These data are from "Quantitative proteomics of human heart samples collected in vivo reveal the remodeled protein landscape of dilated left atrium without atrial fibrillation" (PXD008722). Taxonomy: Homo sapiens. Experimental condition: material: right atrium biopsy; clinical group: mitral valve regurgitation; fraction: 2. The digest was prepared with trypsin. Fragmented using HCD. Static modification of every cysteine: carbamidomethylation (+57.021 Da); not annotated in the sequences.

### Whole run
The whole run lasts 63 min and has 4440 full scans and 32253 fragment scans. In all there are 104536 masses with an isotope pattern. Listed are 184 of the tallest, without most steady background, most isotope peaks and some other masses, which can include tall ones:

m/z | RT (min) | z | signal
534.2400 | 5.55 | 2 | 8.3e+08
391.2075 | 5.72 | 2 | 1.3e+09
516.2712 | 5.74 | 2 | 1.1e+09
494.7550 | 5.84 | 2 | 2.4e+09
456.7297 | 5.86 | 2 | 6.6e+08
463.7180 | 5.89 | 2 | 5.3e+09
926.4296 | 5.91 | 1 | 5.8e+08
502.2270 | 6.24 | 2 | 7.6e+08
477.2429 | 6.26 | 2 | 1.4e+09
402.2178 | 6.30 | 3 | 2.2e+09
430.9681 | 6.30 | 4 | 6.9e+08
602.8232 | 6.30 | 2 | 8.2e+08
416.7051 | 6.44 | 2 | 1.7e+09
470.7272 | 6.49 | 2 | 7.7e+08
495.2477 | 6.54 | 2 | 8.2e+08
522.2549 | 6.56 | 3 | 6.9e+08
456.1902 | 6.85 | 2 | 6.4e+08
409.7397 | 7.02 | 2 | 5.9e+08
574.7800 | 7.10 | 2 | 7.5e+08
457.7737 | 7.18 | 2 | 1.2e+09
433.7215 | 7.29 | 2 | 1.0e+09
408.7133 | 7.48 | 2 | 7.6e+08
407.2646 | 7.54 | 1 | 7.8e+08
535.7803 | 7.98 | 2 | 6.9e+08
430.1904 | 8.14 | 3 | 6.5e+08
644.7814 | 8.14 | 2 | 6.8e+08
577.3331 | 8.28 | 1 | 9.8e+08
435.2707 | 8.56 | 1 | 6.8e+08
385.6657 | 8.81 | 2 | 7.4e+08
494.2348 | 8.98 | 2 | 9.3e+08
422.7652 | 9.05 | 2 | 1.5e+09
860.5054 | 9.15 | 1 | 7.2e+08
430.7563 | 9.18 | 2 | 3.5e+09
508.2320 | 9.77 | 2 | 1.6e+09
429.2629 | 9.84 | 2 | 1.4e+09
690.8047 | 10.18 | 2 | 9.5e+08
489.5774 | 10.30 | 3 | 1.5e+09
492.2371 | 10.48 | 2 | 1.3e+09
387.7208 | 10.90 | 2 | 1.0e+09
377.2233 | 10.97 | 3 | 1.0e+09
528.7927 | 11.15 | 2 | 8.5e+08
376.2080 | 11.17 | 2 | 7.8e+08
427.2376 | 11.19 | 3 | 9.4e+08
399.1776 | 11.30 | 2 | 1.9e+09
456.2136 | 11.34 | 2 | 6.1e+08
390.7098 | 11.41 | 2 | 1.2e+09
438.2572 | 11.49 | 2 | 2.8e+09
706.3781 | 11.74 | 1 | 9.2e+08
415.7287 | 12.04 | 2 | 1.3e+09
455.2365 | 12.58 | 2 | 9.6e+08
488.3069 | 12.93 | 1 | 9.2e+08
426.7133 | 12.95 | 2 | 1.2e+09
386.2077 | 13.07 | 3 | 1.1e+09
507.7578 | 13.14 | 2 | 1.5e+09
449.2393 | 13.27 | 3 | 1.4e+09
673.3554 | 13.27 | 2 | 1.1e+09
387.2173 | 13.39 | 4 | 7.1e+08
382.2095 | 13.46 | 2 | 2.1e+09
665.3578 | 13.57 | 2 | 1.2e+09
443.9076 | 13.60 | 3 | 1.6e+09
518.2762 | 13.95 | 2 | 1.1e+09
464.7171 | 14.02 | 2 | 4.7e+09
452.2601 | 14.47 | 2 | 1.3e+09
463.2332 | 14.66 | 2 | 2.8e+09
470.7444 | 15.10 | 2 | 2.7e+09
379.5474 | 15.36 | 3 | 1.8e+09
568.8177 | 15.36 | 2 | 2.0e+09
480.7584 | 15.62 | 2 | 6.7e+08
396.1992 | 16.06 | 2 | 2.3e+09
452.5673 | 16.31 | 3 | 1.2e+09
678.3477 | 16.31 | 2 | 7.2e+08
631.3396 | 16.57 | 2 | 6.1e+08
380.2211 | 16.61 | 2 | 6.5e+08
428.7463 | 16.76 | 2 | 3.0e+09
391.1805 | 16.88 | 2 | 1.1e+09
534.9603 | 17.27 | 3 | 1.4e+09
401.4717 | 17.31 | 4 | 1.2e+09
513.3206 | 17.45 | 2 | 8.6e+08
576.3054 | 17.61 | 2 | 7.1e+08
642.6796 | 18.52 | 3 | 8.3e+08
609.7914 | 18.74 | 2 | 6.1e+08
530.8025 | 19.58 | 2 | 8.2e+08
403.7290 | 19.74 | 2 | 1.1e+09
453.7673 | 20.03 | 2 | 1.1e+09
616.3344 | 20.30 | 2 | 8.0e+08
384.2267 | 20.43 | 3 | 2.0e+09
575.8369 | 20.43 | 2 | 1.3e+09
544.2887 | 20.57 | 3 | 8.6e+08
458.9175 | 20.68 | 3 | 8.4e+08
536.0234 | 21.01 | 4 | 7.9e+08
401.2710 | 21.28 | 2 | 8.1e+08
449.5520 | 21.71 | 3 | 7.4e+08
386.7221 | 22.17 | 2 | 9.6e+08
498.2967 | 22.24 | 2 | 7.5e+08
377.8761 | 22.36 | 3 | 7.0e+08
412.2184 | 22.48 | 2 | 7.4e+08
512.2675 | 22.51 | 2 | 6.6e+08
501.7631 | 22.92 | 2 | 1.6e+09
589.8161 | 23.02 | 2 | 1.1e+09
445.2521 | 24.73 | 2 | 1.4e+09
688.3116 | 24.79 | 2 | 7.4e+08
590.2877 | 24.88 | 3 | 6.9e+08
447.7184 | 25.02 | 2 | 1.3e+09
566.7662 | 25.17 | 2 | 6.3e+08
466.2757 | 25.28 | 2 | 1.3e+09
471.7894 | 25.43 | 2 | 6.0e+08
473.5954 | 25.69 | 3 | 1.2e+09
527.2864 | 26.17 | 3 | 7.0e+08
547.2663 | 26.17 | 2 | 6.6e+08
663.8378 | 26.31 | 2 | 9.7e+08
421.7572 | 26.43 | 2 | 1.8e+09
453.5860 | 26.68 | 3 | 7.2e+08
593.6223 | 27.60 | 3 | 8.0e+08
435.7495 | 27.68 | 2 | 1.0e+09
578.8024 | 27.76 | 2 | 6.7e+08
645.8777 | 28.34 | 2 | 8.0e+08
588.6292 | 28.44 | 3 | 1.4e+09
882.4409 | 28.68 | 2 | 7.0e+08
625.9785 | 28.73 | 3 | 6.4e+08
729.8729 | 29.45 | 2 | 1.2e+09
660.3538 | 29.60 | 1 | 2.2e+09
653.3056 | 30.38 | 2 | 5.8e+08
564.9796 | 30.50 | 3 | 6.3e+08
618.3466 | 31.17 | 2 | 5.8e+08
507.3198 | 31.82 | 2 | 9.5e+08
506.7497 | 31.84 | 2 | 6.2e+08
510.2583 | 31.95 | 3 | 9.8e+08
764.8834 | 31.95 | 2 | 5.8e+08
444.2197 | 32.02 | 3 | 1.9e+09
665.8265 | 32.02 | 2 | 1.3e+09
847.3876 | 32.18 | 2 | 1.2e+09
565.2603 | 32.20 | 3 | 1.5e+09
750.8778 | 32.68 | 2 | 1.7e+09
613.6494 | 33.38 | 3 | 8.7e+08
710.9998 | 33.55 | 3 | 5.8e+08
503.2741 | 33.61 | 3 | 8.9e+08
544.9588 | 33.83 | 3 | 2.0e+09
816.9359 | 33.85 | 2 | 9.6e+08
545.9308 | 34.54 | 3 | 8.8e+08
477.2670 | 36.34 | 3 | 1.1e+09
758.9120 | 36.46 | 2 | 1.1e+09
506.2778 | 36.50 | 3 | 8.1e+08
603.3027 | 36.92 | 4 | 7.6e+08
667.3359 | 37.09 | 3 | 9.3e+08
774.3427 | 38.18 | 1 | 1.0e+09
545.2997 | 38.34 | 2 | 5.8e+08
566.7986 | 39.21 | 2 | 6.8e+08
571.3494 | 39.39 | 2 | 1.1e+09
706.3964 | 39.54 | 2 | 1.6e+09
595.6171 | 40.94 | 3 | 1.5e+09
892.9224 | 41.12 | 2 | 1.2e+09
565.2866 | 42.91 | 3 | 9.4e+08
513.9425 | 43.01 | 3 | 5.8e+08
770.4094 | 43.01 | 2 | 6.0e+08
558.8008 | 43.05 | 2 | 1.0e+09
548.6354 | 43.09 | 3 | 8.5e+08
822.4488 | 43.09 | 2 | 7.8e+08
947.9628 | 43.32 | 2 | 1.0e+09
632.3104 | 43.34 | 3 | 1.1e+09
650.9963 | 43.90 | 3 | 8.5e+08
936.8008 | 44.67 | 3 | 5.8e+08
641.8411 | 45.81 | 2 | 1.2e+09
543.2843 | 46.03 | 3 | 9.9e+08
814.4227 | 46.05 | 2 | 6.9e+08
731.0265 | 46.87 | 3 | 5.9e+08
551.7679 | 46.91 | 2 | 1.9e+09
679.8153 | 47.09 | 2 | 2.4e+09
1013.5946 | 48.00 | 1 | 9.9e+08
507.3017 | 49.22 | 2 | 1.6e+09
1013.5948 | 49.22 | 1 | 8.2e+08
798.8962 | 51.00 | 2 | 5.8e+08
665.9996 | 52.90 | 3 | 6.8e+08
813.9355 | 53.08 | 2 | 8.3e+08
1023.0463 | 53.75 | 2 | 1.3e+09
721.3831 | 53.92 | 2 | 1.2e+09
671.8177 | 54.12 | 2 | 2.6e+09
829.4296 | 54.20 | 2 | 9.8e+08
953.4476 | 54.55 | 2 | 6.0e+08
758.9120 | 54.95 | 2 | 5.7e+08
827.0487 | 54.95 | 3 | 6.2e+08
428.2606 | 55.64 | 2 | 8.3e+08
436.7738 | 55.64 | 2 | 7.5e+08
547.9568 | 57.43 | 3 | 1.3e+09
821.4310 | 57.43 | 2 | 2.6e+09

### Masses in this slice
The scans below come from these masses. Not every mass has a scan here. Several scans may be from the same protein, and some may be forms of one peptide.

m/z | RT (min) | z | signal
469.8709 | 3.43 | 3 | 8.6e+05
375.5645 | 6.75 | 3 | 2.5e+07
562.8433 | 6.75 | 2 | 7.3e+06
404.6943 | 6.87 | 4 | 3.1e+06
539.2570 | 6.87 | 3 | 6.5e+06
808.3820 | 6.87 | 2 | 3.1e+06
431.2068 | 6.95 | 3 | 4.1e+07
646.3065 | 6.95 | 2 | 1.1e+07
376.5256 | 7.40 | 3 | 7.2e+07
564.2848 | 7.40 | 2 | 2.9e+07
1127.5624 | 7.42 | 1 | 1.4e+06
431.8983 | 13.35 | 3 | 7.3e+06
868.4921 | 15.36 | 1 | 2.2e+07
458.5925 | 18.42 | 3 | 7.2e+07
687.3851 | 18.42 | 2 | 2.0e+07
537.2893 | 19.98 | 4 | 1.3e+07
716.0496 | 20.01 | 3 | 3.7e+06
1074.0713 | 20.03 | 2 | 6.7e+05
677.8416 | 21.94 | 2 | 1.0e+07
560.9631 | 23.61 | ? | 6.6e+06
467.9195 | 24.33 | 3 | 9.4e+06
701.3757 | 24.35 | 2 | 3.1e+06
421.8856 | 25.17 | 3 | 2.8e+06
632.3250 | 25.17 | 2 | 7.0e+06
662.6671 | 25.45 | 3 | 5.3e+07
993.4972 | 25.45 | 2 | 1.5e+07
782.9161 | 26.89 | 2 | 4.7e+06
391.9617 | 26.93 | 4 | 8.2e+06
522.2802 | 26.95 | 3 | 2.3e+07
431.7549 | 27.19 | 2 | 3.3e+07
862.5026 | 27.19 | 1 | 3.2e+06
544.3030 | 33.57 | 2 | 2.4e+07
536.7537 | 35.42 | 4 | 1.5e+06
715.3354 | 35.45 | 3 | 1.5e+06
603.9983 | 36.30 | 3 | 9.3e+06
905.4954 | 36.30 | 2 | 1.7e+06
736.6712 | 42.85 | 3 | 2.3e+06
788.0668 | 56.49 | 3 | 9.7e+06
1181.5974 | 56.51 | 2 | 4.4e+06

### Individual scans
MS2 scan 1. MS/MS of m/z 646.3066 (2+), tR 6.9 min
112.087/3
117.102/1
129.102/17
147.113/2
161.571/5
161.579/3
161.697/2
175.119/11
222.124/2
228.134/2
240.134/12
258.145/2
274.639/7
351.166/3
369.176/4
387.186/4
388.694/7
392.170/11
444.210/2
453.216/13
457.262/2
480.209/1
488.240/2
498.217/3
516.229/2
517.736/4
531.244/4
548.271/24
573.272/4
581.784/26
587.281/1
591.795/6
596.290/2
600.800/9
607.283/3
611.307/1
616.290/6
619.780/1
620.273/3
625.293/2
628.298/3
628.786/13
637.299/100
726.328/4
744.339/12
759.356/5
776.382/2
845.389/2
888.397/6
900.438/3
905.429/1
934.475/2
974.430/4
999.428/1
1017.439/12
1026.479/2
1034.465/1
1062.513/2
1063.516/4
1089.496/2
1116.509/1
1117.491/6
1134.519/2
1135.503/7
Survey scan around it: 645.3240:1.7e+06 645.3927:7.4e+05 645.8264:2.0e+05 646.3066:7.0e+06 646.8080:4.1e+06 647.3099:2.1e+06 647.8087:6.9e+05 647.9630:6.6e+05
Identified fragments:
112.09,Imm-R-NH3
175.12,y1
240.13,b2-H2O
258.15,b2
369.18,b3-H2O
387.19,b3
388.69,y6++
392.17,y3
444.21,y7-H2O++
453.22,y7++
498.22,b4-H2O
516.23,b4
517.74,y8++
531.24,y4-NH3
548.27,y4
573.27,y9-NH3++
581.78,y9++
611.31,b5-H2O
637.30,prec-H2O++
726.33,b6-H2O
744.34,b6
759.36,y6-NH3
776.38,y6
888.40,y7-NH3
900.44,b7
905.43,y7
1017.44,y8-NH3
1034.47,y8
1089.50,a9
1117.49,b9
Suggested sequence: EKEELDRGCR [confident]
Source protein: Hsp90 co-chaperone Cdc37 (CDC37, Q16543)

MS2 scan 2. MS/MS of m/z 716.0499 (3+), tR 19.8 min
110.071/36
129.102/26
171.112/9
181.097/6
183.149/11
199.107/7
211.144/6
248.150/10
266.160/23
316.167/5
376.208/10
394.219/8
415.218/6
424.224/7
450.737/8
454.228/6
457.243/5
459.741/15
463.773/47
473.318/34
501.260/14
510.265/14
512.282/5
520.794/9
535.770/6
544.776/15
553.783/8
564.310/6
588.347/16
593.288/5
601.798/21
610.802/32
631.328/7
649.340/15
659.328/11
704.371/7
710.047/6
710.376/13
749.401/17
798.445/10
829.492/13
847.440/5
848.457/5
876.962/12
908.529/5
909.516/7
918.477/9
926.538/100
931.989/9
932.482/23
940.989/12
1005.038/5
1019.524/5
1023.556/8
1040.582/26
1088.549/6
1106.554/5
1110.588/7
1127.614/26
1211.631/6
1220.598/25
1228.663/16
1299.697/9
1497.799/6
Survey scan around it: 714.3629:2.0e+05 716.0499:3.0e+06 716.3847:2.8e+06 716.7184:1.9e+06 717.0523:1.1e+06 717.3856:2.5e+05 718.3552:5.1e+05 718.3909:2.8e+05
Identified fragments:
110.07,Imm-H
129.10,y1-H2O
171.11,int(GL)
181.10,int(PT-H2O)
183.15,int(PI-CO)
199.11,int(PT)
211.14,int(PI)
248.15,b2-H2O
266.16,b2
316.17,b6-H2O++
376.21,b3-H2O
394.22,b3
415.22,b8-H2O++
424.22,b8++
450.74,b9-H2O++
454.23,int(PIQD)
459.74,b9++
463.77,y8++
473.32,y4
501.26,b10-H2O++
510.27,b10++
512.28,y9-NH3++
520.79,y9++
544.78,b11-H2O++
553.78,b11++
564.31,y10++
588.35,y5
601.80,b12-H2O++
610.80,b12++
631.33,b6-H2O
649.34,b6
659.33,b13++
710.05,prec-H2O+++
710.38,prec-NH3+++
749.40,y14++
829.49,y7
847.44,b8
848.46,y16++
876.96,y17++
908.53,y8-H2O
909.52,y8-NH3
918.48,b9
926.54,y8
931.99,y18-H2O++
932.48,y18-NH3++
940.99,y18++
1005.04,y19++
1019.52,b10
1023.56,y9-NH3
1040.58,y9
1088.55,b11-H2O
1106.55,b11
1110.59,y10-NH3
1127.61,y10
1211.63,y11-NH3
1220.60,b12
1228.66,y11
1299.70,y12
1497.80,y14
Suggested sequence: HKQGPTPTATSNPIQDGLRK [confident]
Source protein: Xin actin-binding repeat-containing protein 1 (XIRP1, Q702N8)

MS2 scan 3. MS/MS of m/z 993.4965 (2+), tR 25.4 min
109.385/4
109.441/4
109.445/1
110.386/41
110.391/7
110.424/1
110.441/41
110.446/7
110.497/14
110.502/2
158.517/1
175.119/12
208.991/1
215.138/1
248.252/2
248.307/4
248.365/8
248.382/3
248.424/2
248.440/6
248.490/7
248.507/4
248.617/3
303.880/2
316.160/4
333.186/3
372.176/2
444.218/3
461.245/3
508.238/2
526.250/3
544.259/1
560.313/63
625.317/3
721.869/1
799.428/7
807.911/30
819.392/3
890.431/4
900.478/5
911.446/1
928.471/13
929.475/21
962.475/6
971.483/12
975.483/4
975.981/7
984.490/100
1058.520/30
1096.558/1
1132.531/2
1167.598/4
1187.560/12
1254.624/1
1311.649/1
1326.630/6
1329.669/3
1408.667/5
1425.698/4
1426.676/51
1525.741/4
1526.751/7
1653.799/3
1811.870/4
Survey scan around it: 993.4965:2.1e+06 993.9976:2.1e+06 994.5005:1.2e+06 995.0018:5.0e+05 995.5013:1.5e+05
Identified fragments:
175.12,y1
215.14,a2
316.16,y3-NH3
333.19,y3
372.18,b3
444.22,y4-NH3
461.25,y4
526.25,b5-H2O
544.26,b5
560.31,y5
625.32,b6-H2O
721.87,y14++
799.43,b7
807.91,y16++
819.39,y8
890.43,y9
900.48,a8
911.45,b8-NH3
928.47,b8
984.49,prec-H2O++
1058.52,y11
1096.56,b10
1167.60,b11
1187.56,y12
1254.62,b12
1311.65,b13
1326.63,y13-NH3
1408.67,b14-H2O
1425.70,y14-NH3
1426.68,b14
1525.74,b15
1526.75,y15-NH3
1653.80,b16
1811.87,b18
Suggested sequence: ELEATVREPAASGDVQGTR [confident]
Source protein: Xin actin-binding repeat-containing protein 1 (XIRP1, Q702N8)

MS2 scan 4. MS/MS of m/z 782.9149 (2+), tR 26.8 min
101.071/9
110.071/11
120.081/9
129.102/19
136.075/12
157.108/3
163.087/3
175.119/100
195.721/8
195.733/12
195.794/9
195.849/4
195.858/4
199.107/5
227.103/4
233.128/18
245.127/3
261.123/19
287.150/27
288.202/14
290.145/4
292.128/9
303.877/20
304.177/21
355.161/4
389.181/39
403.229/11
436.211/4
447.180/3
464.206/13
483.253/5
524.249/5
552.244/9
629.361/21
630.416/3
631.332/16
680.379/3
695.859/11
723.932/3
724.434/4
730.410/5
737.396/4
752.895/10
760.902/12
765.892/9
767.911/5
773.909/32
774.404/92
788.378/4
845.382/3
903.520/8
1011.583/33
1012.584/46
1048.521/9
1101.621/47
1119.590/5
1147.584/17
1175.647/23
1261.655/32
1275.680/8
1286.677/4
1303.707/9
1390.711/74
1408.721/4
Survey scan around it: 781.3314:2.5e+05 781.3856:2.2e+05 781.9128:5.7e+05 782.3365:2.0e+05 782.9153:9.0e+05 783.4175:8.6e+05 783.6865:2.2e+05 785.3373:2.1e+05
Identified fragments:
120.08,Imm-F
157.11,y1-H2O
175.12,y1
199.11,int(PT)
287.15,b2-NH3
290.15,y2
304.18,b2
436.21,a3
447.18,b3-NH3
464.21,b3
631.33,y11++
695.86,b12++
773.91,prec-H2O++
774.40,prec-NH3++
903.52,y8
1048.52,b9
1101.62,y10
1119.59,a10
1147.58,b10
1261.66,y11
1275.68,b11
1390.71,b12
Suggested sequence: FRCPTSLSVVKDR [confident]
Source protein: Caveolae-associated protein 4 (CAVIN4, Q5BKX8)
Probable second peptide in the scan: PYQYPALTPEQKK [z=2] - b2 261.12, b3 389.18, b4 552.24, y5 629.36, y6 730.41, y9 1011.58

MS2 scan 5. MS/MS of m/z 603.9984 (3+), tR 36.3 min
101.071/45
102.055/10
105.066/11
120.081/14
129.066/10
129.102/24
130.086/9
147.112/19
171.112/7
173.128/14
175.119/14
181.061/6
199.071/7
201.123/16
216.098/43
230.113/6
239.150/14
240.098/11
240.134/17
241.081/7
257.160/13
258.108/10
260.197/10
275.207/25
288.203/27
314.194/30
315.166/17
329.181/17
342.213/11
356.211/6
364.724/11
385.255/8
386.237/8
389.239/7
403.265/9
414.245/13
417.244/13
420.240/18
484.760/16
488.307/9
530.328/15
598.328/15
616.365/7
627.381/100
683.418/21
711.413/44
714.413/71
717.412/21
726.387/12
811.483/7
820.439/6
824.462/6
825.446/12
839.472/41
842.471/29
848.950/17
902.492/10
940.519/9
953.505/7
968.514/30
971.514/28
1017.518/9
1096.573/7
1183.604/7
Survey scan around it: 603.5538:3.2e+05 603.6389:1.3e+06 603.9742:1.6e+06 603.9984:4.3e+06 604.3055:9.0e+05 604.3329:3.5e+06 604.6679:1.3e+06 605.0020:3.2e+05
Identified fragments:
101.07,Imm-Q
102.06,Imm-E
171.11,b2
173.13,int(SL-CO)
175.12,y1
201.12,int(SL)
216.10,int(QS)
230.11,int(QE-CO)
240.10,int(QE-H2O)
240.13,b3-H2O
258.11,int(QE)
288.20,y2
314.19,y5++
329.18,int(SLQ)
356.21,b7++
414.25,b4
417.24,y3
420.24,b8++
484.76,b9++
530.33,y4
598.33,b6
627.38,y5
683.42,a7
711.41,b7
714.41,y6
820.44,y14++
824.46,y7-H2O
825.45,y7-NH3
839.47,b8
842.47,y7
848.95,y15++
940.52,a9
953.51,y8-H2O
968.51,b9
971.51,y8
1096.57,b10
1183.60,b11
Suggested sequence: LGSRPSLQEQSPLELR [confident]
Source protein: Xin actin-binding repeat-containing protein 1 (XIRP1, Q702N8)

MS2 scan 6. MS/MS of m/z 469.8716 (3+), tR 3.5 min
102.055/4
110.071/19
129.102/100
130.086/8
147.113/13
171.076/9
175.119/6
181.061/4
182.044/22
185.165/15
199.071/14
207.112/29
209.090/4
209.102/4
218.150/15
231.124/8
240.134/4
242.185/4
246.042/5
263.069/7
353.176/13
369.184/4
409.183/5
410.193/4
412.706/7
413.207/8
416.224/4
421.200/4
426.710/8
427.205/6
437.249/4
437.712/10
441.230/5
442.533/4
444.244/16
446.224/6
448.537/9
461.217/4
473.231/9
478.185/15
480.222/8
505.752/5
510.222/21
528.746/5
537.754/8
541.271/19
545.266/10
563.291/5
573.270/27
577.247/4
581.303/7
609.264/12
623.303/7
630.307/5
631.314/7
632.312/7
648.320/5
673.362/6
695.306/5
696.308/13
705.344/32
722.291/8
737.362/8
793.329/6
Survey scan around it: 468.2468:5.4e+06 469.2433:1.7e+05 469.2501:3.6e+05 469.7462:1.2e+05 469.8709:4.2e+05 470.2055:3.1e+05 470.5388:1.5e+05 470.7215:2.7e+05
Identified fragments:
102.06,Imm-E
110.07,Imm-H
175.12,y1
199.07,b2-CH4SO
263.07,b2
369.18,y6++
409.18,y3
416.22,y4-CH4SO
437.71,y7++
441.23,y8-CH4SO++
448.54,prec-CH4SO+++
473.23,y8++
480.22,y4
505.75,y9-CH4SO++
528.75,y9-H2O++
537.75,y9++
541.27,y10-CH4SO++
545.27,y5-CH4SO
573.27,y10++
609.26,y5
673.36,y6-CH4SO
737.36,y6
Suggested sequence: DM(ox)AEAHKEAM(ox)SR [confident]
Source protein: 26S proteasome non-ATPase regulatory subunit 9 (PSMD9, O00233)

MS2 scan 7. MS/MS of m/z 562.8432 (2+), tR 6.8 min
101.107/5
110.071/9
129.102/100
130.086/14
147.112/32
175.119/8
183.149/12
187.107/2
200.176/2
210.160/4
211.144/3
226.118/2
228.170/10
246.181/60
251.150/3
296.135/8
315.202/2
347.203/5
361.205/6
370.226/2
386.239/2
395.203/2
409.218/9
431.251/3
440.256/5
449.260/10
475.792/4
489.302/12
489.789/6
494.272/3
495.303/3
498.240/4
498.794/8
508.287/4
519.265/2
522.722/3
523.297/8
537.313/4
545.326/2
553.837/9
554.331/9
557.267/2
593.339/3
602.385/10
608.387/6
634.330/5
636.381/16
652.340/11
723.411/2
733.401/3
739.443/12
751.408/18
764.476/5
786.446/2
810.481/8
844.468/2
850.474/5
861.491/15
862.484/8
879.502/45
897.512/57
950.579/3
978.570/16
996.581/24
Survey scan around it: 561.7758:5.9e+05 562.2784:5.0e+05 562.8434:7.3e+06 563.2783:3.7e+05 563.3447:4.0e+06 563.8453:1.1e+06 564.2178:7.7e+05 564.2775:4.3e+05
Identified fragments:
101.11,a1
110.07,Imm-H
129.10,y1-H2O
130.09,y1-NH3
147.11,y1
187.11,int(VS)
200.18,a2
210.16,b2-H2O
211.14,b2-NH3
228.17,b2
246.18,y2
251.15,int(HI)
296.14,int(SAH)
315.20,b3
361.21,y3
370.23,y6++
386.24,b4
395.20,int(VSAH)
409.22,int(SAHI)
431.25,b8-H2O++
440.26,b8++
449.26,y8++
489.30,y4
489.79,b9++
494.27,int(HIKD)
495.30,a5
498.79,y9++
523.30,b5
553.84,prec-H2O++
554.33,prec-NH3++
602.39,y5
608.39,a6
636.38,b6
739.44,y6
764.48,b7
810.48,y7
861.49,b8-H2O
879.50,b8
897.51,y8
950.58,a9
978.57,b9
996.58,y9
Suggested sequence: KVSAHIKDVK [confident]
Source protein: Caveolae-associated protein 4 (CAVIN4, Q5BKX8)

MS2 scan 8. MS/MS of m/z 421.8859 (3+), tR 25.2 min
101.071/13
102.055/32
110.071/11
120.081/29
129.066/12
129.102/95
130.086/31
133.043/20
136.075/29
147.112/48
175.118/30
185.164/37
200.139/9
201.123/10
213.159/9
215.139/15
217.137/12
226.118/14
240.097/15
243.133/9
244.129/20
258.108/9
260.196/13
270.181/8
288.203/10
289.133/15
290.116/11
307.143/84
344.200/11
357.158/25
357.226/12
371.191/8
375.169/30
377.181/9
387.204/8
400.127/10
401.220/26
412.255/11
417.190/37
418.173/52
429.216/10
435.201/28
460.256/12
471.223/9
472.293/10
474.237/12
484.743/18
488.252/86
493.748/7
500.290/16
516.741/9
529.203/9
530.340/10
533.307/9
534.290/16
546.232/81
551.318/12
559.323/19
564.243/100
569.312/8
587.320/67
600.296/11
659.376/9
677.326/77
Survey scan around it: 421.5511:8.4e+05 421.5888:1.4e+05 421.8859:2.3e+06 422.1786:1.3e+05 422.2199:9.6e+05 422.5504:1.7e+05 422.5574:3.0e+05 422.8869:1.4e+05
Identified fragments:
101.07,Imm-Q
102.06,Imm-E
129.10,y1-H2O
130.09,y1-NH3
133.04,Imm-C(cam)
147.11,y1
185.16,int(LV-CO)
213.16,int(LV)
215.14,int(IE-CO)
226.12,b2-H2O
240.10,int(EQ-H2O)
243.13,int(IE)
244.13,b2
258.11,int(EQ)
289.13,y2-H2O
290.12,y2-NH3
307.14,y2
344.20,int(MLV)
357.16,b3-H2O
371.19,int(IEQ)
375.17,b3
417.19,y3-H2O
418.17,y3-NH3
435.20,y3
460.26,a4
471.22,b4-NH3
472.29,int(KMLV)
488.25,b4
546.23,y4-H2O
559.32,a5
564.24,y4
569.31,b5-H2O
587.32,b5
677.33,y5
Suggested sequence: DKMLVIEQCK [confident]
Source protein: T-complex protein 1 subunit epsilon (CCT5, P48643)

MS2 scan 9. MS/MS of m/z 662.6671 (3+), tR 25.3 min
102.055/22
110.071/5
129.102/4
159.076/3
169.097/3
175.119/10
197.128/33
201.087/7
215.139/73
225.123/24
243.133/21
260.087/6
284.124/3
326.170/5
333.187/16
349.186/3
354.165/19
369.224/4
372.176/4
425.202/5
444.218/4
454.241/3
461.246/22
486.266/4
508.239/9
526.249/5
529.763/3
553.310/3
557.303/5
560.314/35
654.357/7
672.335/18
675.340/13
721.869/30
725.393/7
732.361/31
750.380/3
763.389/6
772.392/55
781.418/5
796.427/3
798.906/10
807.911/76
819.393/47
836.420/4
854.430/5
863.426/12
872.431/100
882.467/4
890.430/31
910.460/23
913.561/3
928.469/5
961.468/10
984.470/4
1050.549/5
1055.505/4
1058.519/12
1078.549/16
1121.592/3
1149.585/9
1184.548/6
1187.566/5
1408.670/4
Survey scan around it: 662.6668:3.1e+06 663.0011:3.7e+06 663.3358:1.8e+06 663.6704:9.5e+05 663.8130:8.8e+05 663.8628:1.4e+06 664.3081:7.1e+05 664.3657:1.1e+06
Same neutral mass as scan 3, in a different charge state and at about the same time. The peaks in common include scan 3's y4, y5, y8, y9, y11, y12, y14++ and y16++.
Identified fragments:
102.06,a1
159.08,int(AS)
169.10,int(PA)
175.12,y1
201.09,int(EA)
215.14,a2
225.12,b2-H2O
243.13,b2
260.09,int(SGD)
333.19,y3
354.17,b3-H2O
372.18,b3
425.20,b4-H2O
444.22,y4-NH3
454.24,int(REPA)
461.25,y4
486.27,int(TVRE)
526.25,b5-H2O
529.76,y11++
560.31,y5
672.34,y13++
675.34,y6
721.87,y14++
732.36,y7
772.39,y15++
781.42,b7-H2O
798.91,y16-H2O++
807.91,y16++
819.39,y8
863.43,y17-H2O++
872.43,y17++
890.43,y9
910.46,b8-H2O
928.47,b8
961.47,y10
1058.52,y11
1078.55,b10-H2O
1149.59,b11-H2O
1187.57,y12
1408.67,b14-H2O
Suggested sequence: ELEATVREPAASGDVQGTR [confident]
Source protein: Xin actin-binding repeat-containing protein 1 (XIRP1, Q702N8)

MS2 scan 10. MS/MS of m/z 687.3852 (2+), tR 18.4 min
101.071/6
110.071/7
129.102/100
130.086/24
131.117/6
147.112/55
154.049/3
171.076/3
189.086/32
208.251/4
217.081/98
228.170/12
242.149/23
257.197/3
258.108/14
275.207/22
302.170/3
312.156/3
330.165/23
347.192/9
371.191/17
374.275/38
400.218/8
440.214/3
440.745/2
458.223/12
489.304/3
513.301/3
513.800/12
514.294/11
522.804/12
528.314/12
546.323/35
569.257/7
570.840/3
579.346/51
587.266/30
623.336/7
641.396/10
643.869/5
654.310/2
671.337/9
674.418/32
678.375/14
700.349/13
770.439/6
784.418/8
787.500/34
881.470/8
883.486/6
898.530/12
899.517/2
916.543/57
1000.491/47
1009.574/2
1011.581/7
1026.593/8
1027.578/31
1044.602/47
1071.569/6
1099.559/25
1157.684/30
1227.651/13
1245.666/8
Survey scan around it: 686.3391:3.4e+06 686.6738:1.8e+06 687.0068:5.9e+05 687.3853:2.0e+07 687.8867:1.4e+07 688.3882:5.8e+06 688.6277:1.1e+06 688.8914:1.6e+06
Identified fragments:
101.07,Imm-Q
129.10,y1-H2O
130.09,y1-NH3
147.11,y1
189.09,a2
217.08,b2
228.17,int(VK)
242.15,int(IQ)
257.20,y2-H2O
258.11,int(QE)
275.21,y2
302.17,a3
312.16,b3-H2O
330.17,b3
371.19,int(EIQ)
374.28,y3
400.22,int(KGDV)
440.21,b4-H2O
458.22,b4
489.30,y4
513.80,y9-H2O++
514.29,y9-NH3++
522.80,y9++
528.31,y5-H2O
546.32,y5
569.26,b5-H2O
579.35,y10++
587.27,b5
643.87,y11++
674.42,y6
678.38,prec-H2O++
700.35,b6
787.50,y7
898.53,y8-H2O
899.52,y8-NH3
916.54,y8
1000.49,b9
1026.59,y9-H2O
1027.58,y9-NH3
1044.60,y9
1071.57,a10
1099.56,b10
1157.68,y10
1227.65,b11
Suggested sequence: SEIQELKGDVKK [confident]
Source protein: Xin actin-binding repeat-containing protein 1 (XIRP1, Q702N8)

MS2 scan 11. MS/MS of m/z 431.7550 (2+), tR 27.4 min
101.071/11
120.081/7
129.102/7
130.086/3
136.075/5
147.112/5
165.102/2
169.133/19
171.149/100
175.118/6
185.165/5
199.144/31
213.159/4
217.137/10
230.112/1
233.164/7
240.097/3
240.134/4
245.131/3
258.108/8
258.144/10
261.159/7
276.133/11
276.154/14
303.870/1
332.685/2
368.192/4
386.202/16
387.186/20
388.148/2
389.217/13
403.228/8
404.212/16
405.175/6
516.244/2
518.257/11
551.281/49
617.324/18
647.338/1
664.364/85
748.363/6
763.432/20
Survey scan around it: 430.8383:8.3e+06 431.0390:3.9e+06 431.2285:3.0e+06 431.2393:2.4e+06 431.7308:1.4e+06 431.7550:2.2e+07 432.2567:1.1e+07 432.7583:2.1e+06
Identified fragments:
101.07,Imm-Q
120.08,Imm-F
129.10,y1-H2O
130.09,y1-NH3
147.11,y1
171.15,a2
185.17,int(VI-CO)
199.14,b2
213.16,int(VI)
230.11,int(QE-CO)
233.16,int(IF-CO)
240.10,int(QE-H2O)
258.11,int(QE)
258.14,y2-H2O
261.16,int(IF)
276.13,int(FQ)
276.15,y2
332.69,y5++
386.20,y3-H2O
387.19,y3-NH3
389.22,int(IFQ)
404.21,y3
405.18,int(FQE)
518.26,int(IFQE)
551.28,y4
647.34,y5-NH3
664.36,y5
763.43,y6
Suggested sequence: VVIFQEK [confident]
Source protein: Caveolae-associated protein 4 (CAVIN4, Q5BKX8)

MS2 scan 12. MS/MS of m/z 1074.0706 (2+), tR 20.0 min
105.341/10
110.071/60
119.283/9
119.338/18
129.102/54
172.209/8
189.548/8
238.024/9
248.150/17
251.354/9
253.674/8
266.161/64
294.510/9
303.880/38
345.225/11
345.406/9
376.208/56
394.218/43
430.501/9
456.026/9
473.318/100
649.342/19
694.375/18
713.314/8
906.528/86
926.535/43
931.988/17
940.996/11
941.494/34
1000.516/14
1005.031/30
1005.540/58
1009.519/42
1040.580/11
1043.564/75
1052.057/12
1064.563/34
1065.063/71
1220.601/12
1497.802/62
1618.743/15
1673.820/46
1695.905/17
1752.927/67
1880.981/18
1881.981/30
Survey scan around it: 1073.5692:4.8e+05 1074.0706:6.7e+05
Identified fragments:
110.07,Imm-H
129.10,y1-H2O
248.15,b2-H2O
266.16,b2
376.21,b3-H2O
394.22,b3
473.32,y4
649.34,b6
926.54,y8
931.99,y18-H2O++
941.00,y18++
941.49,y18++ M+1
1000.52,b19++
1005.03,y19++
1005.54,y19++ M+1
1040.58,y9
1064.56,prec-H2O++
1065.06,prec-NH3++
1220.60,b12
1497.80,y14
1673.82,b16
1695.91,y16
1752.93,y17
1880.98,y18
1881.98,y18 M+1
Suggested sequence: HKQGPTPTATSNPIQDGLRK with an M+1 precursor [probable]
Source protein: Xin actin-binding repeat-containing protein 1 (XIRP1, Q702N8)

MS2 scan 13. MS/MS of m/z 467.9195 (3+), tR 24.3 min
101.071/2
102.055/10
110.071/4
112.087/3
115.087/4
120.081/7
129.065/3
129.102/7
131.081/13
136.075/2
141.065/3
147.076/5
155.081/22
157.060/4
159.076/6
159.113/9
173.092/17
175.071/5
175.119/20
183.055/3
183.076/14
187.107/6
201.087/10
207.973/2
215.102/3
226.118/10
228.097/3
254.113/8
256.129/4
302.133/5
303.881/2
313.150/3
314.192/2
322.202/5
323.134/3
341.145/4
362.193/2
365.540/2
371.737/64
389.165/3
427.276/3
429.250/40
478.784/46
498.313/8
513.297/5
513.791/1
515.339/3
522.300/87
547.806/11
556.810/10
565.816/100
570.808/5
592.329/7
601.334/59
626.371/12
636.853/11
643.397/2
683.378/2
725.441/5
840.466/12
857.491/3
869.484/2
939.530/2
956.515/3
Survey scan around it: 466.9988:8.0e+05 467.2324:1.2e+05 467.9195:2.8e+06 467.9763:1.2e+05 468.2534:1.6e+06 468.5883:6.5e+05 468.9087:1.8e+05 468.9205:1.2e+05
Identified fragments:
101.07,Imm-Q
102.06,a1
112.09,Imm-R-NH3
131.08,int(AS-CO)
141.07,int(AS-H2O)
147.08,int(SS-CO)
157.06,int(SS-H2O)
159.08,int(AS)
159.11,int(SV-CO)
173.09,a2
175.07,int(SS)
175.12,y1
183.08,b2-H2O
187.11,int(SV)
201.09,b2
215.10,int(VD)
254.11,b3-H2O
302.13,int(SVD)
314.19,y2-NH3
322.20,y5++
341.15,b4-H2O
371.74,y6++
389.17,int(SSVD)
427.28,y3-NH3
429.25,y7++
478.78,y8++
498.31,y4-NH3
513.30,y9-H2O++
513.79,y9-NH3++
515.34,y4
522.30,y9++
556.81,y10-H2O++
565.82,y10++
592.33,y11-H2O++
601.33,y11++
626.37,y5-NH3
636.85,y12++
643.40,y5
725.44,y6-NH3
840.47,y7-NH3
857.49,y7
939.53,y8-NH3
Suggested sequence: EAASSVDVQALRR [confident]
Source protein: Xin actin-binding repeat-containing protein 1 (XIRP1, Q702N8)

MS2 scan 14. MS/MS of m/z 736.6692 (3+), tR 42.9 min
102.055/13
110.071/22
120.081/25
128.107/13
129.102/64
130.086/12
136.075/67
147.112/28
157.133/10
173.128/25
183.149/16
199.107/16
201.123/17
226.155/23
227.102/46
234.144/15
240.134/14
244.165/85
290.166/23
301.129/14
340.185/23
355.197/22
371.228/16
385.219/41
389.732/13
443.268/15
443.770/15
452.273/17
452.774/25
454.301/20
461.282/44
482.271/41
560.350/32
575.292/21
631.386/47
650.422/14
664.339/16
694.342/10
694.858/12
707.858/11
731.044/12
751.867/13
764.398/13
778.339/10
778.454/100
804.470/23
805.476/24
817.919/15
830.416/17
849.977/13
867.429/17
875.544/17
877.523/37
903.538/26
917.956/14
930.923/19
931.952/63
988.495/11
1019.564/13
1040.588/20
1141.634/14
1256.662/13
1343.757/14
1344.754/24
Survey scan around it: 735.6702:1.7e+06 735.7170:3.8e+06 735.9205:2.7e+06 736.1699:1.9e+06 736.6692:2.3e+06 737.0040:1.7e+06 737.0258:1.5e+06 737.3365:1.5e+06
Identified fragments:
102.06,Imm-E
120.08,Imm-F
129.10,y1-H2O
130.09,y1-NH3
136.08,Imm-Y
147.11,y1
173.13,a2
201.12,b2
389.73,y7++
443.27,y4-H2O
461.28,y4
560.35,y5
631.39,y6
751.87,y13++
778.45,y7
877.52,y8
930.92,y16++
1040.59,y9
1141.63,y10
1256.66,y11
Suggested sequence: VTM(ox)NDEDMDTYVFAVGTRK [confident]
Source protein: PAT complex subunit CCDC47 (CCDC47, Q96A33)

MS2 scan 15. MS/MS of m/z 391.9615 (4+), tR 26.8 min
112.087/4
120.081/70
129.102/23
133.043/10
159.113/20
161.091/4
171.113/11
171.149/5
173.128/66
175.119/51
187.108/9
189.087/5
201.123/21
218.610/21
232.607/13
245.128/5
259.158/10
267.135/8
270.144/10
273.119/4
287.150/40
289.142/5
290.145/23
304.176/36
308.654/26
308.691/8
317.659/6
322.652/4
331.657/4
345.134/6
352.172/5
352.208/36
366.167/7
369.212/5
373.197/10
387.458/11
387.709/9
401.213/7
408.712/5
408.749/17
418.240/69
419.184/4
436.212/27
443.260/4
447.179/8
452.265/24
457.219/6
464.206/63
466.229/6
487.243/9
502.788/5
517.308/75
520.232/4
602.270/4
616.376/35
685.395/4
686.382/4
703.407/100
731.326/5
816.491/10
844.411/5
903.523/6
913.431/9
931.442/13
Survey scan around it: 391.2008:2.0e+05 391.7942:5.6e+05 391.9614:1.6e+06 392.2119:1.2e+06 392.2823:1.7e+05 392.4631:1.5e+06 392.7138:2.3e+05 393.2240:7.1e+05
Same neutral mass as scan 4, at another charge and at about the same time. The peaks in common include that scan's b2, b3, y1, y2 and y8.
Identified fragments:
112.09,Imm-R-NH3
120.08,Imm-F
133.04,Imm-C(cam)
159.11,int(SV-CO)
161.09,int(TS-CO)
173.13,int(SL-CO)
175.12,y1
187.11,int(SV)
189.09,int(TS)
201.12,int(SL)
232.61,b3++
259.16,y4++
273.12,y2-NH3
287.15,b2-NH3
290.15,y2
304.18,b2
308.69,y5++
322.65,b5-H2O++
331.66,b5++
352.21,y6++
366.17,b6-H2O++
387.46,prec-H2O++++
387.71,prec-H2O++++ M+1
401.21,y3-NH3
408.75,y7++
418.24,y3
436.21,a3
443.26,y8-H2O++
447.18,b3-NH3
452.27,y8++
464.21,b3
466.23,b8-H2O++
502.79,y9++
517.31,y4
616.38,y5
685.40,y6-H2O
686.38,y6-NH3
703.41,y6
731.33,b6-H2O
816.49,y7
844.41,b7-H2O
903.52,y8
931.44,b8-H2O
Suggested sequence: FRCPTSLSVVKDR [confident]
Source protein: Caveolae-associated protein 4 (CAVIN4, Q5BKX8)

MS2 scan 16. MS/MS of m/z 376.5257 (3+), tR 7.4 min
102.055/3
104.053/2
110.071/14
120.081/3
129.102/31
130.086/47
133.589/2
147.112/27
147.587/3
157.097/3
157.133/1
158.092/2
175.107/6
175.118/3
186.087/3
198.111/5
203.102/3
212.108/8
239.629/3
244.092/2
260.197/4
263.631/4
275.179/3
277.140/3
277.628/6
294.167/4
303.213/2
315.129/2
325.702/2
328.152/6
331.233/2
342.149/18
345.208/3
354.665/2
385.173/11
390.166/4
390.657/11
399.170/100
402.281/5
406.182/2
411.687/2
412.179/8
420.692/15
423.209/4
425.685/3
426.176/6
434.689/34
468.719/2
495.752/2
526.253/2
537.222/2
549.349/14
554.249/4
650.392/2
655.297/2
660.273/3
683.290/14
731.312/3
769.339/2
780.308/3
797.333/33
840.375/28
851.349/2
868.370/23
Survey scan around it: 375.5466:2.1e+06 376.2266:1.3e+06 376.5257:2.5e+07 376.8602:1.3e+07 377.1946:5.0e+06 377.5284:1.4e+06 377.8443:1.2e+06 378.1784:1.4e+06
Identified fragments:
102.06,Imm-E
104.05,Imm-M
110.07,Imm-H
129.10,y1-H2O
130.09,y1-NH3
147.11,y1
147.59,b2++
158.09,int(NA-CO)
186.09,int(NA)
203.10,b3-H2O++
212.11,b3++
244.09,int(EN)
260.20,y2
277.14,b2-NH3
277.63,b4++
294.17,b2
315.13,int(ENA)
331.23,y3
342.15,b5++
390.17,b6-H2O++
390.66,b6-NH3++
399.17,b6++
406.18,b3-NH3
423.21,b3
425.69,b7-H2O++
426.18,b7-NH3++
434.69,b7++
495.75,y8++
526.25,a4
537.22,b4-NH3
554.25,b4
655.30,a5
683.29,b5
769.34,a6
780.31,b6-NH3
797.33,b6
840.38,a7
851.35,b7-NH3
868.37,b7
Suggested sequence: HREMENAIK [confident]
Source protein: Caveolae-associated protein 4 (CAVIN4, Q5BKX8)

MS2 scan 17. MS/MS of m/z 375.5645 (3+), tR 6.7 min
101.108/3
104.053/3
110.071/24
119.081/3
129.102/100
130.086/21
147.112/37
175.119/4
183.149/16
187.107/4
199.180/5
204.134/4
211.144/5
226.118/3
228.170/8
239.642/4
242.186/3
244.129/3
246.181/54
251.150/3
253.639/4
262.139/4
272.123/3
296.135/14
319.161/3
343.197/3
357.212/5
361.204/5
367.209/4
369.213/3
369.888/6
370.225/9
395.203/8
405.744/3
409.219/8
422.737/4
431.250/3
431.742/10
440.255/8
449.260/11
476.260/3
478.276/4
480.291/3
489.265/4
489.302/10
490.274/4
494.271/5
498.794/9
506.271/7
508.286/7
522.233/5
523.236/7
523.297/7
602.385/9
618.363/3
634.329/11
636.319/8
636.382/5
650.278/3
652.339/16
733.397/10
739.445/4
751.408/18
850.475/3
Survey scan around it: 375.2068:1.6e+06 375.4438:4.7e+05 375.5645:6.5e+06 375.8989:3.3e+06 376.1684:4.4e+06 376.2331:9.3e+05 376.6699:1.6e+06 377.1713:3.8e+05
Same neutral mass as scan 7, at another charge and at about the same time. Shared peaks include that scan's y2, y3, y4, y5, y6, y6++, y8++ and y9++.
Identified fragments:
101.11,a1
110.07,Imm-H
129.10,y1-H2O
130.09,y1-NH3
147.11,y1
187.11,int(VS)
211.14,b2-NH3
228.17,b2
242.19,int(IK)
244.13,int(KD)
246.18,y2
251.15,int(HI)
253.64,b5-NH3++
296.14,int(SAH)
343.20,y3-H2O
357.21,int(IKD)
361.20,y3
369.21,b4-NH3
369.89,prec-NH3+++
370.23,y6++
395.20,int(VSAH)
405.74,y7++
409.22,int(SAHI)
431.25,b8-H2O++
431.74,b8-NH3++
440.26,b8++
449.26,y8++
489.30,y4
494.27,int(HIKD)
498.79,y9++
506.27,b5-NH3
523.30,b5
602.39,y5
636.38,b6
739.45,y6
Suggested sequence: KVSAHIKDVK [confident]
Source protein: Caveolae-associated protein 4 (CAVIN4, Q5BKX8)

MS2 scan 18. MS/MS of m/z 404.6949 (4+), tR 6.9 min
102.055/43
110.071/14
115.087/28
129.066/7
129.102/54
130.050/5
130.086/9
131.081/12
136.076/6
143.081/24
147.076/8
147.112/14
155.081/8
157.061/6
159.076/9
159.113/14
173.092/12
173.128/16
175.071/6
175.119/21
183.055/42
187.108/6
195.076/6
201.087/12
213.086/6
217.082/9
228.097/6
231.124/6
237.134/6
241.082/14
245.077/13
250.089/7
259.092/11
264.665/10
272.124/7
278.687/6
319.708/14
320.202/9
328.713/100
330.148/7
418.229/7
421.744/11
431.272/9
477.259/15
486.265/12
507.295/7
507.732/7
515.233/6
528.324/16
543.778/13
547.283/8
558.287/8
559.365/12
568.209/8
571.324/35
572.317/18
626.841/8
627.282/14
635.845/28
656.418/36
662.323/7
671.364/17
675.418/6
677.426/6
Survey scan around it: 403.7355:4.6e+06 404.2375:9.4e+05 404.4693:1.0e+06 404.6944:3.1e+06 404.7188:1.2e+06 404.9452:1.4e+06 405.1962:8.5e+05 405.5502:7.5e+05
Identified fragments:
102.06,Imm-E
115.09,a2
129.10,y1-H2O
130.09,y1-NH3
143.08,b2
147.11,y1
272.12,b3
320.20,y5-NH3++
328.71,y5++
421.74,y7++
431.27,y3
477.26,y8-H2O++
486.27,y8++
543.78,y9++
559.37,y4
656.42,y5
Suggested sequence: AAEEEDEADPKRQK [confident]
Source protein: Parathymosin (PTMS, P20962)

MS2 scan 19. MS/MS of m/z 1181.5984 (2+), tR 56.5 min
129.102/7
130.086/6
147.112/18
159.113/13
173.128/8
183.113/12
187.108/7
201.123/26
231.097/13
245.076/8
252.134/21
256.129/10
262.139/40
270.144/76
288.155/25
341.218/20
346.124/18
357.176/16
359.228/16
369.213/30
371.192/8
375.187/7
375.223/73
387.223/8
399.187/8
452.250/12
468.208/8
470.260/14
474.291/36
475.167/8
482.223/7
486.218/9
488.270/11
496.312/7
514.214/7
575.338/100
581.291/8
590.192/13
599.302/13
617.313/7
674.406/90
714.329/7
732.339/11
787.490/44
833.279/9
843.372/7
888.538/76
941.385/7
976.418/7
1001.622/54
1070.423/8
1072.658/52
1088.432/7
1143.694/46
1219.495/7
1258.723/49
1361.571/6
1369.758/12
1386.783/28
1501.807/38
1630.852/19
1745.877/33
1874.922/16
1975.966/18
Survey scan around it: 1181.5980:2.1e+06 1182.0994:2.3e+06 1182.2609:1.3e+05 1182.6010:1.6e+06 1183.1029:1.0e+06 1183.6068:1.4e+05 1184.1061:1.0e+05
Identified fragments:
129.10,y1-H2O
130.09,y1-NH3
147.11,y1
159.11,int(SV-CO)
173.13,a2
183.11,b2-H2O
187.11,int(SV)
201.12,b2
231.10,int(TE)
245.08,int(ED)
262.14,y2
270.14,b3-H2O
288.16,b3
346.12,int(TED)
359.23,a4
369.21,b4-H2O
371.19,int(DAAL)
375.19,int(SSVT)
375.22,y3
387.22,b4
470.26,b5-H2O
474.29,y4
475.17,int(TEDE)
488.27,b5
575.34,y5
599.30,b6-H2O
617.31,b6
674.41,y6
714.33,b7-H2O
732.34,b7
787.49,y7
843.37,b8-H2O
888.54,y8
1001.62,y9
1072.66,y10
1143.69,y11
1219.50,b11
1258.72,y12
1361.57,b13
1369.76,y13-NH3
1386.78,y13
1501.81,y14
1630.85,y15
1745.88,y16
1874.92,y17
1975.97,y18
Suggested sequence: LSSVTEDEDQDAALTIVTVLDK [confident]
Source protein: Caveolae-associated protein 4 (CAVIN4, Q5BKX8)

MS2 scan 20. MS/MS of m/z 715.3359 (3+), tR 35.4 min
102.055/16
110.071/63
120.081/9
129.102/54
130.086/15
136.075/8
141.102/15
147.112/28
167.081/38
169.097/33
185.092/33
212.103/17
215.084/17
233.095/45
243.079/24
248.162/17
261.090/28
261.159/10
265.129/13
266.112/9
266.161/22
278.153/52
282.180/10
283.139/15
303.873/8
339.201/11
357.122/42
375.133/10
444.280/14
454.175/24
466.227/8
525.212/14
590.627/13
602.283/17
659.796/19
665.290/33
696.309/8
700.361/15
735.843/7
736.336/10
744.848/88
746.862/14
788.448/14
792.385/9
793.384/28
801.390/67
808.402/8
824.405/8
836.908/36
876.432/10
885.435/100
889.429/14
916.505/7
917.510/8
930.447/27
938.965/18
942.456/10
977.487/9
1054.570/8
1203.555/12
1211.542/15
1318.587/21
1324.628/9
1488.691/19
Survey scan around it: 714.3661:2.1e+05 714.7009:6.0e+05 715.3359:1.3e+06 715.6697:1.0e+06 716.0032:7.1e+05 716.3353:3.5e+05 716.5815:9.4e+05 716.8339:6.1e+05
Identified fragments:
102.06,a1
110.07,Imm-H
129.10,y1-H2O
130.09,y1-NH3
141.10,int(PA-CO)
147.11,y1
169.10,int(PA)
212.10,int(NP)
233.10,a2
243.08,b2-H2O
261.09,b2
266.16,int(HK)
278.15,y2
282.18,int(PAL)
283.14,int(NPA)
339.20,int(PALG)
357.12,b3-H2O
375.13,b3
454.18,b4-H2O
525.21,b5-H2O
590.63,y16+++
602.28,y10++
659.80,y11++
665.29,y6
735.84,y13-H2O++
736.34,y13-NH3++
744.85,y13++
792.39,y14-H2O++
793.38,y7
801.39,y14++
808.40,b8-H2O
836.91,y15++
876.43,y16-H2O++
885.44,y16++
930.45,y8
942.46,y17++
1203.56,y10
1318.59,y11
1488.69,y13
Suggested sequence: EMNPALGIDCLHKGTNDMK [confident]
Source protein: T-complex protein 1 subunit epsilon (CCT5, P48643)

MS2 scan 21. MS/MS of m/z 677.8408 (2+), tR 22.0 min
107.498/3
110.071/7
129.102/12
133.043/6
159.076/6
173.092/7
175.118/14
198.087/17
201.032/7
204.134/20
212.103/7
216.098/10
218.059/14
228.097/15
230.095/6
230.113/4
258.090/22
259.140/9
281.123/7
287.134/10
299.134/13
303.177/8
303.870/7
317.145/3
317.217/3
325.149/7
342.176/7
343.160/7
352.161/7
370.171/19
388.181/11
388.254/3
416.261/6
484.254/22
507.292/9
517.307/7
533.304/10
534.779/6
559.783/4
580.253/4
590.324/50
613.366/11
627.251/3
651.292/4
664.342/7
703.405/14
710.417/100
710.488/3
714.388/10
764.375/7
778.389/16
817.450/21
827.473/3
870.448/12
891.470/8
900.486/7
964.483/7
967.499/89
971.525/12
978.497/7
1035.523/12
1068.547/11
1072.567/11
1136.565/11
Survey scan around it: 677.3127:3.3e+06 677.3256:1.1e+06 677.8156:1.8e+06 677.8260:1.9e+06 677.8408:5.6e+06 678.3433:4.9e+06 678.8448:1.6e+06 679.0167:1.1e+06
Identified fragments:
129.10,y1-H2O
133.04,Imm-C(cam)
159.08,b2
173.09,int(AT)
198.09,b3-H2O
204.13,y2
212.10,int(GAT-H2O)
216.10,b3
230.10,int(PC-CO)
230.11,int(GAT)
258.09,int(PC)
259.14,a4
287.13,b4
317.15,int(SGAT)
317.22,y3
370.17,b5-H2O
388.18,b5
388.25,y4
484.25,y9++
507.29,int(PPQAI)
534.78,y10++
580.25,int(PCPPQ)
613.37,y6
627.25,b7-H2O
651.29,int(PCPPQA)
710.42,y7
870.45,y8
967.50,y9
1068.55,y10
Suggested sequence: ASGATPCPPQAIGK [confident]
Source protein: Xin actin-binding repeat-containing protein 1 (XIRP1, Q702N8)
Probable second peptide in the scan: GCTGSLNM(ox)TLQR [z=2] - y1 175.12, b2 218.06, y2 303.18, y3 416.26, y4 517.31, y5 664.34, y6 778.39, y7 891.47, y8 978.50, y9 1035.52, y10 1136.57

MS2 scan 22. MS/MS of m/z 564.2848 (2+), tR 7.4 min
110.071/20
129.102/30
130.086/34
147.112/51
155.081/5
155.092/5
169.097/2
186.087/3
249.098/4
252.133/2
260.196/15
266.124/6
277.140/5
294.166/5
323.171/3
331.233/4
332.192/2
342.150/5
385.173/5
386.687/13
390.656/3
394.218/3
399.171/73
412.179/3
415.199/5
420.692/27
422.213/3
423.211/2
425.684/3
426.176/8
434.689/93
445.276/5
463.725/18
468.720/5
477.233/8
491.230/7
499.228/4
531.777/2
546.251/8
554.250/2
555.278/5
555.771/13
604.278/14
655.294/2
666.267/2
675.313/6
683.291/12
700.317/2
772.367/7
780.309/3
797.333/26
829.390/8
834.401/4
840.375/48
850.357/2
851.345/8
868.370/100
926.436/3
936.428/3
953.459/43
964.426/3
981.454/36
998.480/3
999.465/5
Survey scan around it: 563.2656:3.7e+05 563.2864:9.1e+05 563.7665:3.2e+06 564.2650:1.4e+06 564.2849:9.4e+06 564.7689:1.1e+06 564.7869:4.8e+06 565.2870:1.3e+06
The same neutral mass as scan 16, at another charge and at about the same time. Recurring here: scan 16's b5++, b6, b6++, b7, b7++, y1, y2 and y3.
Identified fragments:
110.07,Imm-H
129.10,y1-H2O
130.09,y1-NH3
147.11,y1
186.09,int(NA)
260.20,y2
277.14,b2-NH3
294.17,b2
331.23,y3
342.15,b5++
390.66,b6-NH3++
399.17,b6++
423.21,b3
425.68,b7-H2O++
426.18,b7-NH3++
434.69,b7++
445.28,y4
491.23,b8++
554.25,b4
555.28,prec-H2O++
555.77,prec-NH3++
655.29,a5
666.27,b5-NH3
683.29,b5
780.31,b6-NH3
797.33,b6
834.40,y7
840.38,a7
850.36,b7-H2O
851.35,b7-NH3
868.37,b7
953.46,a8
964.43,b8-NH3
981.45,b8
Suggested sequence: HREMENAIK [confident]
Source protein: Caveolae-associated protein 4 (CAVIN4, Q5BKX8)

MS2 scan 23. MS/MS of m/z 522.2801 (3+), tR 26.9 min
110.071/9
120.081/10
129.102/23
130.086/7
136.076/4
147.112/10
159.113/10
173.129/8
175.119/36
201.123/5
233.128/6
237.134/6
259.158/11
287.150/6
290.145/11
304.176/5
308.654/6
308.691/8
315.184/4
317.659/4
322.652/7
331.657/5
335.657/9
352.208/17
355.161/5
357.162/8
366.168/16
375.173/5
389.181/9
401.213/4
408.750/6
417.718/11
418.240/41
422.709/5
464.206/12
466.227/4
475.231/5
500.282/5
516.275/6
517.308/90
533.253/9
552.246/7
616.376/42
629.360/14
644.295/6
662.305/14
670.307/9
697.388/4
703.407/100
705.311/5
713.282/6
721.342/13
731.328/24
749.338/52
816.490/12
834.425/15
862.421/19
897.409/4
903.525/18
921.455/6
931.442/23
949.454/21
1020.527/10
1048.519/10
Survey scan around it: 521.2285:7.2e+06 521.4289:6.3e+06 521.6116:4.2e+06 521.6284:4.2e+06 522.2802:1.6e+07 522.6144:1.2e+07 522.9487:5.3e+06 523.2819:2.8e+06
The same neutral mass as scan 15, in a different charge state and at about the same time. Recurring here: that scan's y4++, y5, y5++, y6, y6++, y7, y7++ and y8.
Identified fragments:
120.08,Imm-F
173.13,int(SL-CO)
175.12,y1
201.12,int(SL)
259.16,y4++
287.15,b2-NH3
290.15,y2
304.18,b2
308.69,y5++
322.65,b5-H2O++
331.66,b5++
352.21,y6++
366.17,b6-H2O++
375.17,b6++
401.21,y3-NH3
408.75,y7++
418.24,y3
422.71,b7-H2O++
464.21,b3
466.23,b8-H2O++
475.23,b8++
500.28,y4-NH3
516.28,prec-H2O+++
517.31,y4
616.38,y5
644.30,b5-H2O
662.31,b5
703.41,y6
721.34,a6
731.33,b6-H2O
749.34,b6
816.49,y7
834.43,a7
862.42,b7
903.53,y8
921.46,a8
931.44,b8-H2O
949.45,b8
1020.53,a9
1048.52,b9
Suggested sequence: FRCPTSLSVVKDR [confident]
Source protein: Caveolae-associated protein 4 (CAVIN4, Q5BKX8)

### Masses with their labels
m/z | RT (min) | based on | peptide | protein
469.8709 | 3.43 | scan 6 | DM(ox)AEAHKEAM(ox)SR | PSMD9
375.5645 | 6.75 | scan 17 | KVSAHIKDVK | CAVIN4
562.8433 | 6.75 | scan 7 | KVSAHIKDVK | CAVIN4
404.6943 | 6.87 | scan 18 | AAEEEDEADPKRQK | PTMS
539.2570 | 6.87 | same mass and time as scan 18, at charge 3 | AAEEEDEADPKRQK | PTMS
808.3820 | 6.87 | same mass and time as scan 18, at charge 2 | AAEEEDEADPKRQK | PTMS
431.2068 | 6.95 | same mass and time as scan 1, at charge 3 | EKEELDRGCR | CDC37
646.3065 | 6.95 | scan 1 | EKEELDRGCR | CDC37
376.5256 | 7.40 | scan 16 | HREMENAIK | CAVIN4
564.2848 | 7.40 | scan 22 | HREMENAIK | CAVIN4
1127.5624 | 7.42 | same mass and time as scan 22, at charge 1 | HREMENAIK | CAVIN4
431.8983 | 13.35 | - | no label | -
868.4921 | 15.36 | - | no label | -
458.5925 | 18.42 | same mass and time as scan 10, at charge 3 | SEIQELKGDVKK | XIRP1
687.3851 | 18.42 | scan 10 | SEIQELKGDVKK | XIRP1
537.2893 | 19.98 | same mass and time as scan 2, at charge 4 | HKQGPTPTATSNPIQDGLRK | XIRP1
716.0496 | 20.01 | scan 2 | HKQGPTPTATSNPIQDGLRK | XIRP1
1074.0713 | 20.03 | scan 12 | HKQGPTPTATSNPIQDGLRK with an M+1 precursor | XIRP1
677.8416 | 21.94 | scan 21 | ASGATPCPPQAIGK | XIRP1
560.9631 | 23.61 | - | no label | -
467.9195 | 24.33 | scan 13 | EAASSVDVQALRR | XIRP1
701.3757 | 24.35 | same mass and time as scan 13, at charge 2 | EAASSVDVQALRR | XIRP1
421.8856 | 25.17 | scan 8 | DKMLVIEQCK | CCT5
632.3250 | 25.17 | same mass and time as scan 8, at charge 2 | DKMLVIEQCK | CCT5
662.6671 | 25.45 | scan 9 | ELEATVREPAASGDVQGTR | XIRP1
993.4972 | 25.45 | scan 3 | ELEATVREPAASGDVQGTR | XIRP1
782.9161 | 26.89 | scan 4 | FRCPTSLSVVKDR | CAVIN4
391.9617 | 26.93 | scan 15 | FRCPTSLSVVKDR | CAVIN4
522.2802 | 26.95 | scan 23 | FRCPTSLSVVKDR | CAVIN4
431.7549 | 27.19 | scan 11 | VVIFQEK | CAVIN4
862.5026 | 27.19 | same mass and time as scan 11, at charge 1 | VVIFQEK | CAVIN4
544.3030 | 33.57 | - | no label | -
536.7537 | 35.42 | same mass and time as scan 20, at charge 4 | EMNPALGIDCLHKGTNDMK | CCT5
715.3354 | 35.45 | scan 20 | EMNPALGIDCLHKGTNDMK | CCT5
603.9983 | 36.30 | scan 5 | LGSRPSLQEQSPLELR | XIRP1
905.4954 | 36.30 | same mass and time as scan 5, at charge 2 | LGSRPSLQEQSPLELR | XIRP1
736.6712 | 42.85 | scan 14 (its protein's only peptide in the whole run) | VTM(ox)NDEDMDTYVFAVGTRK | CCDC47 (rests on one peptide)
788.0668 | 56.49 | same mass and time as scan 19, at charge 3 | LSSVTEDEDQDAALTIVTVLDK | CAVIN4
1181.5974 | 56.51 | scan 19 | LSSVTEDEDQDAALTIVTVLDK | CAVIN4

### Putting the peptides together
- Scans 2, 3, 5, 9, 10, 12, 13 and 21: 6 peptides of Xin actin-binding repeat-containing protein 1 (XIRP1, Q702N8). These scans cover residues 174-192, 203-230, 987-1000, 1076-1095 and 1484-1496 of its 1843 residues.
- Scans 4, 7, 11, 15, 16, 17, 19, 22 and 23: 5 peptides of Caveolae-associated protein 4 (CAVIN4, Q5BKX8). These scans cover residues 18-39, 58-66, 95-104 and 132-151 of its 364 residues.
- Scans 8 and 20: 2 peptides of T-complex protein 1 subunit epsilon (CCT5, P48643). These scans cover residues 369-378 and 484-502 of its 541 residues.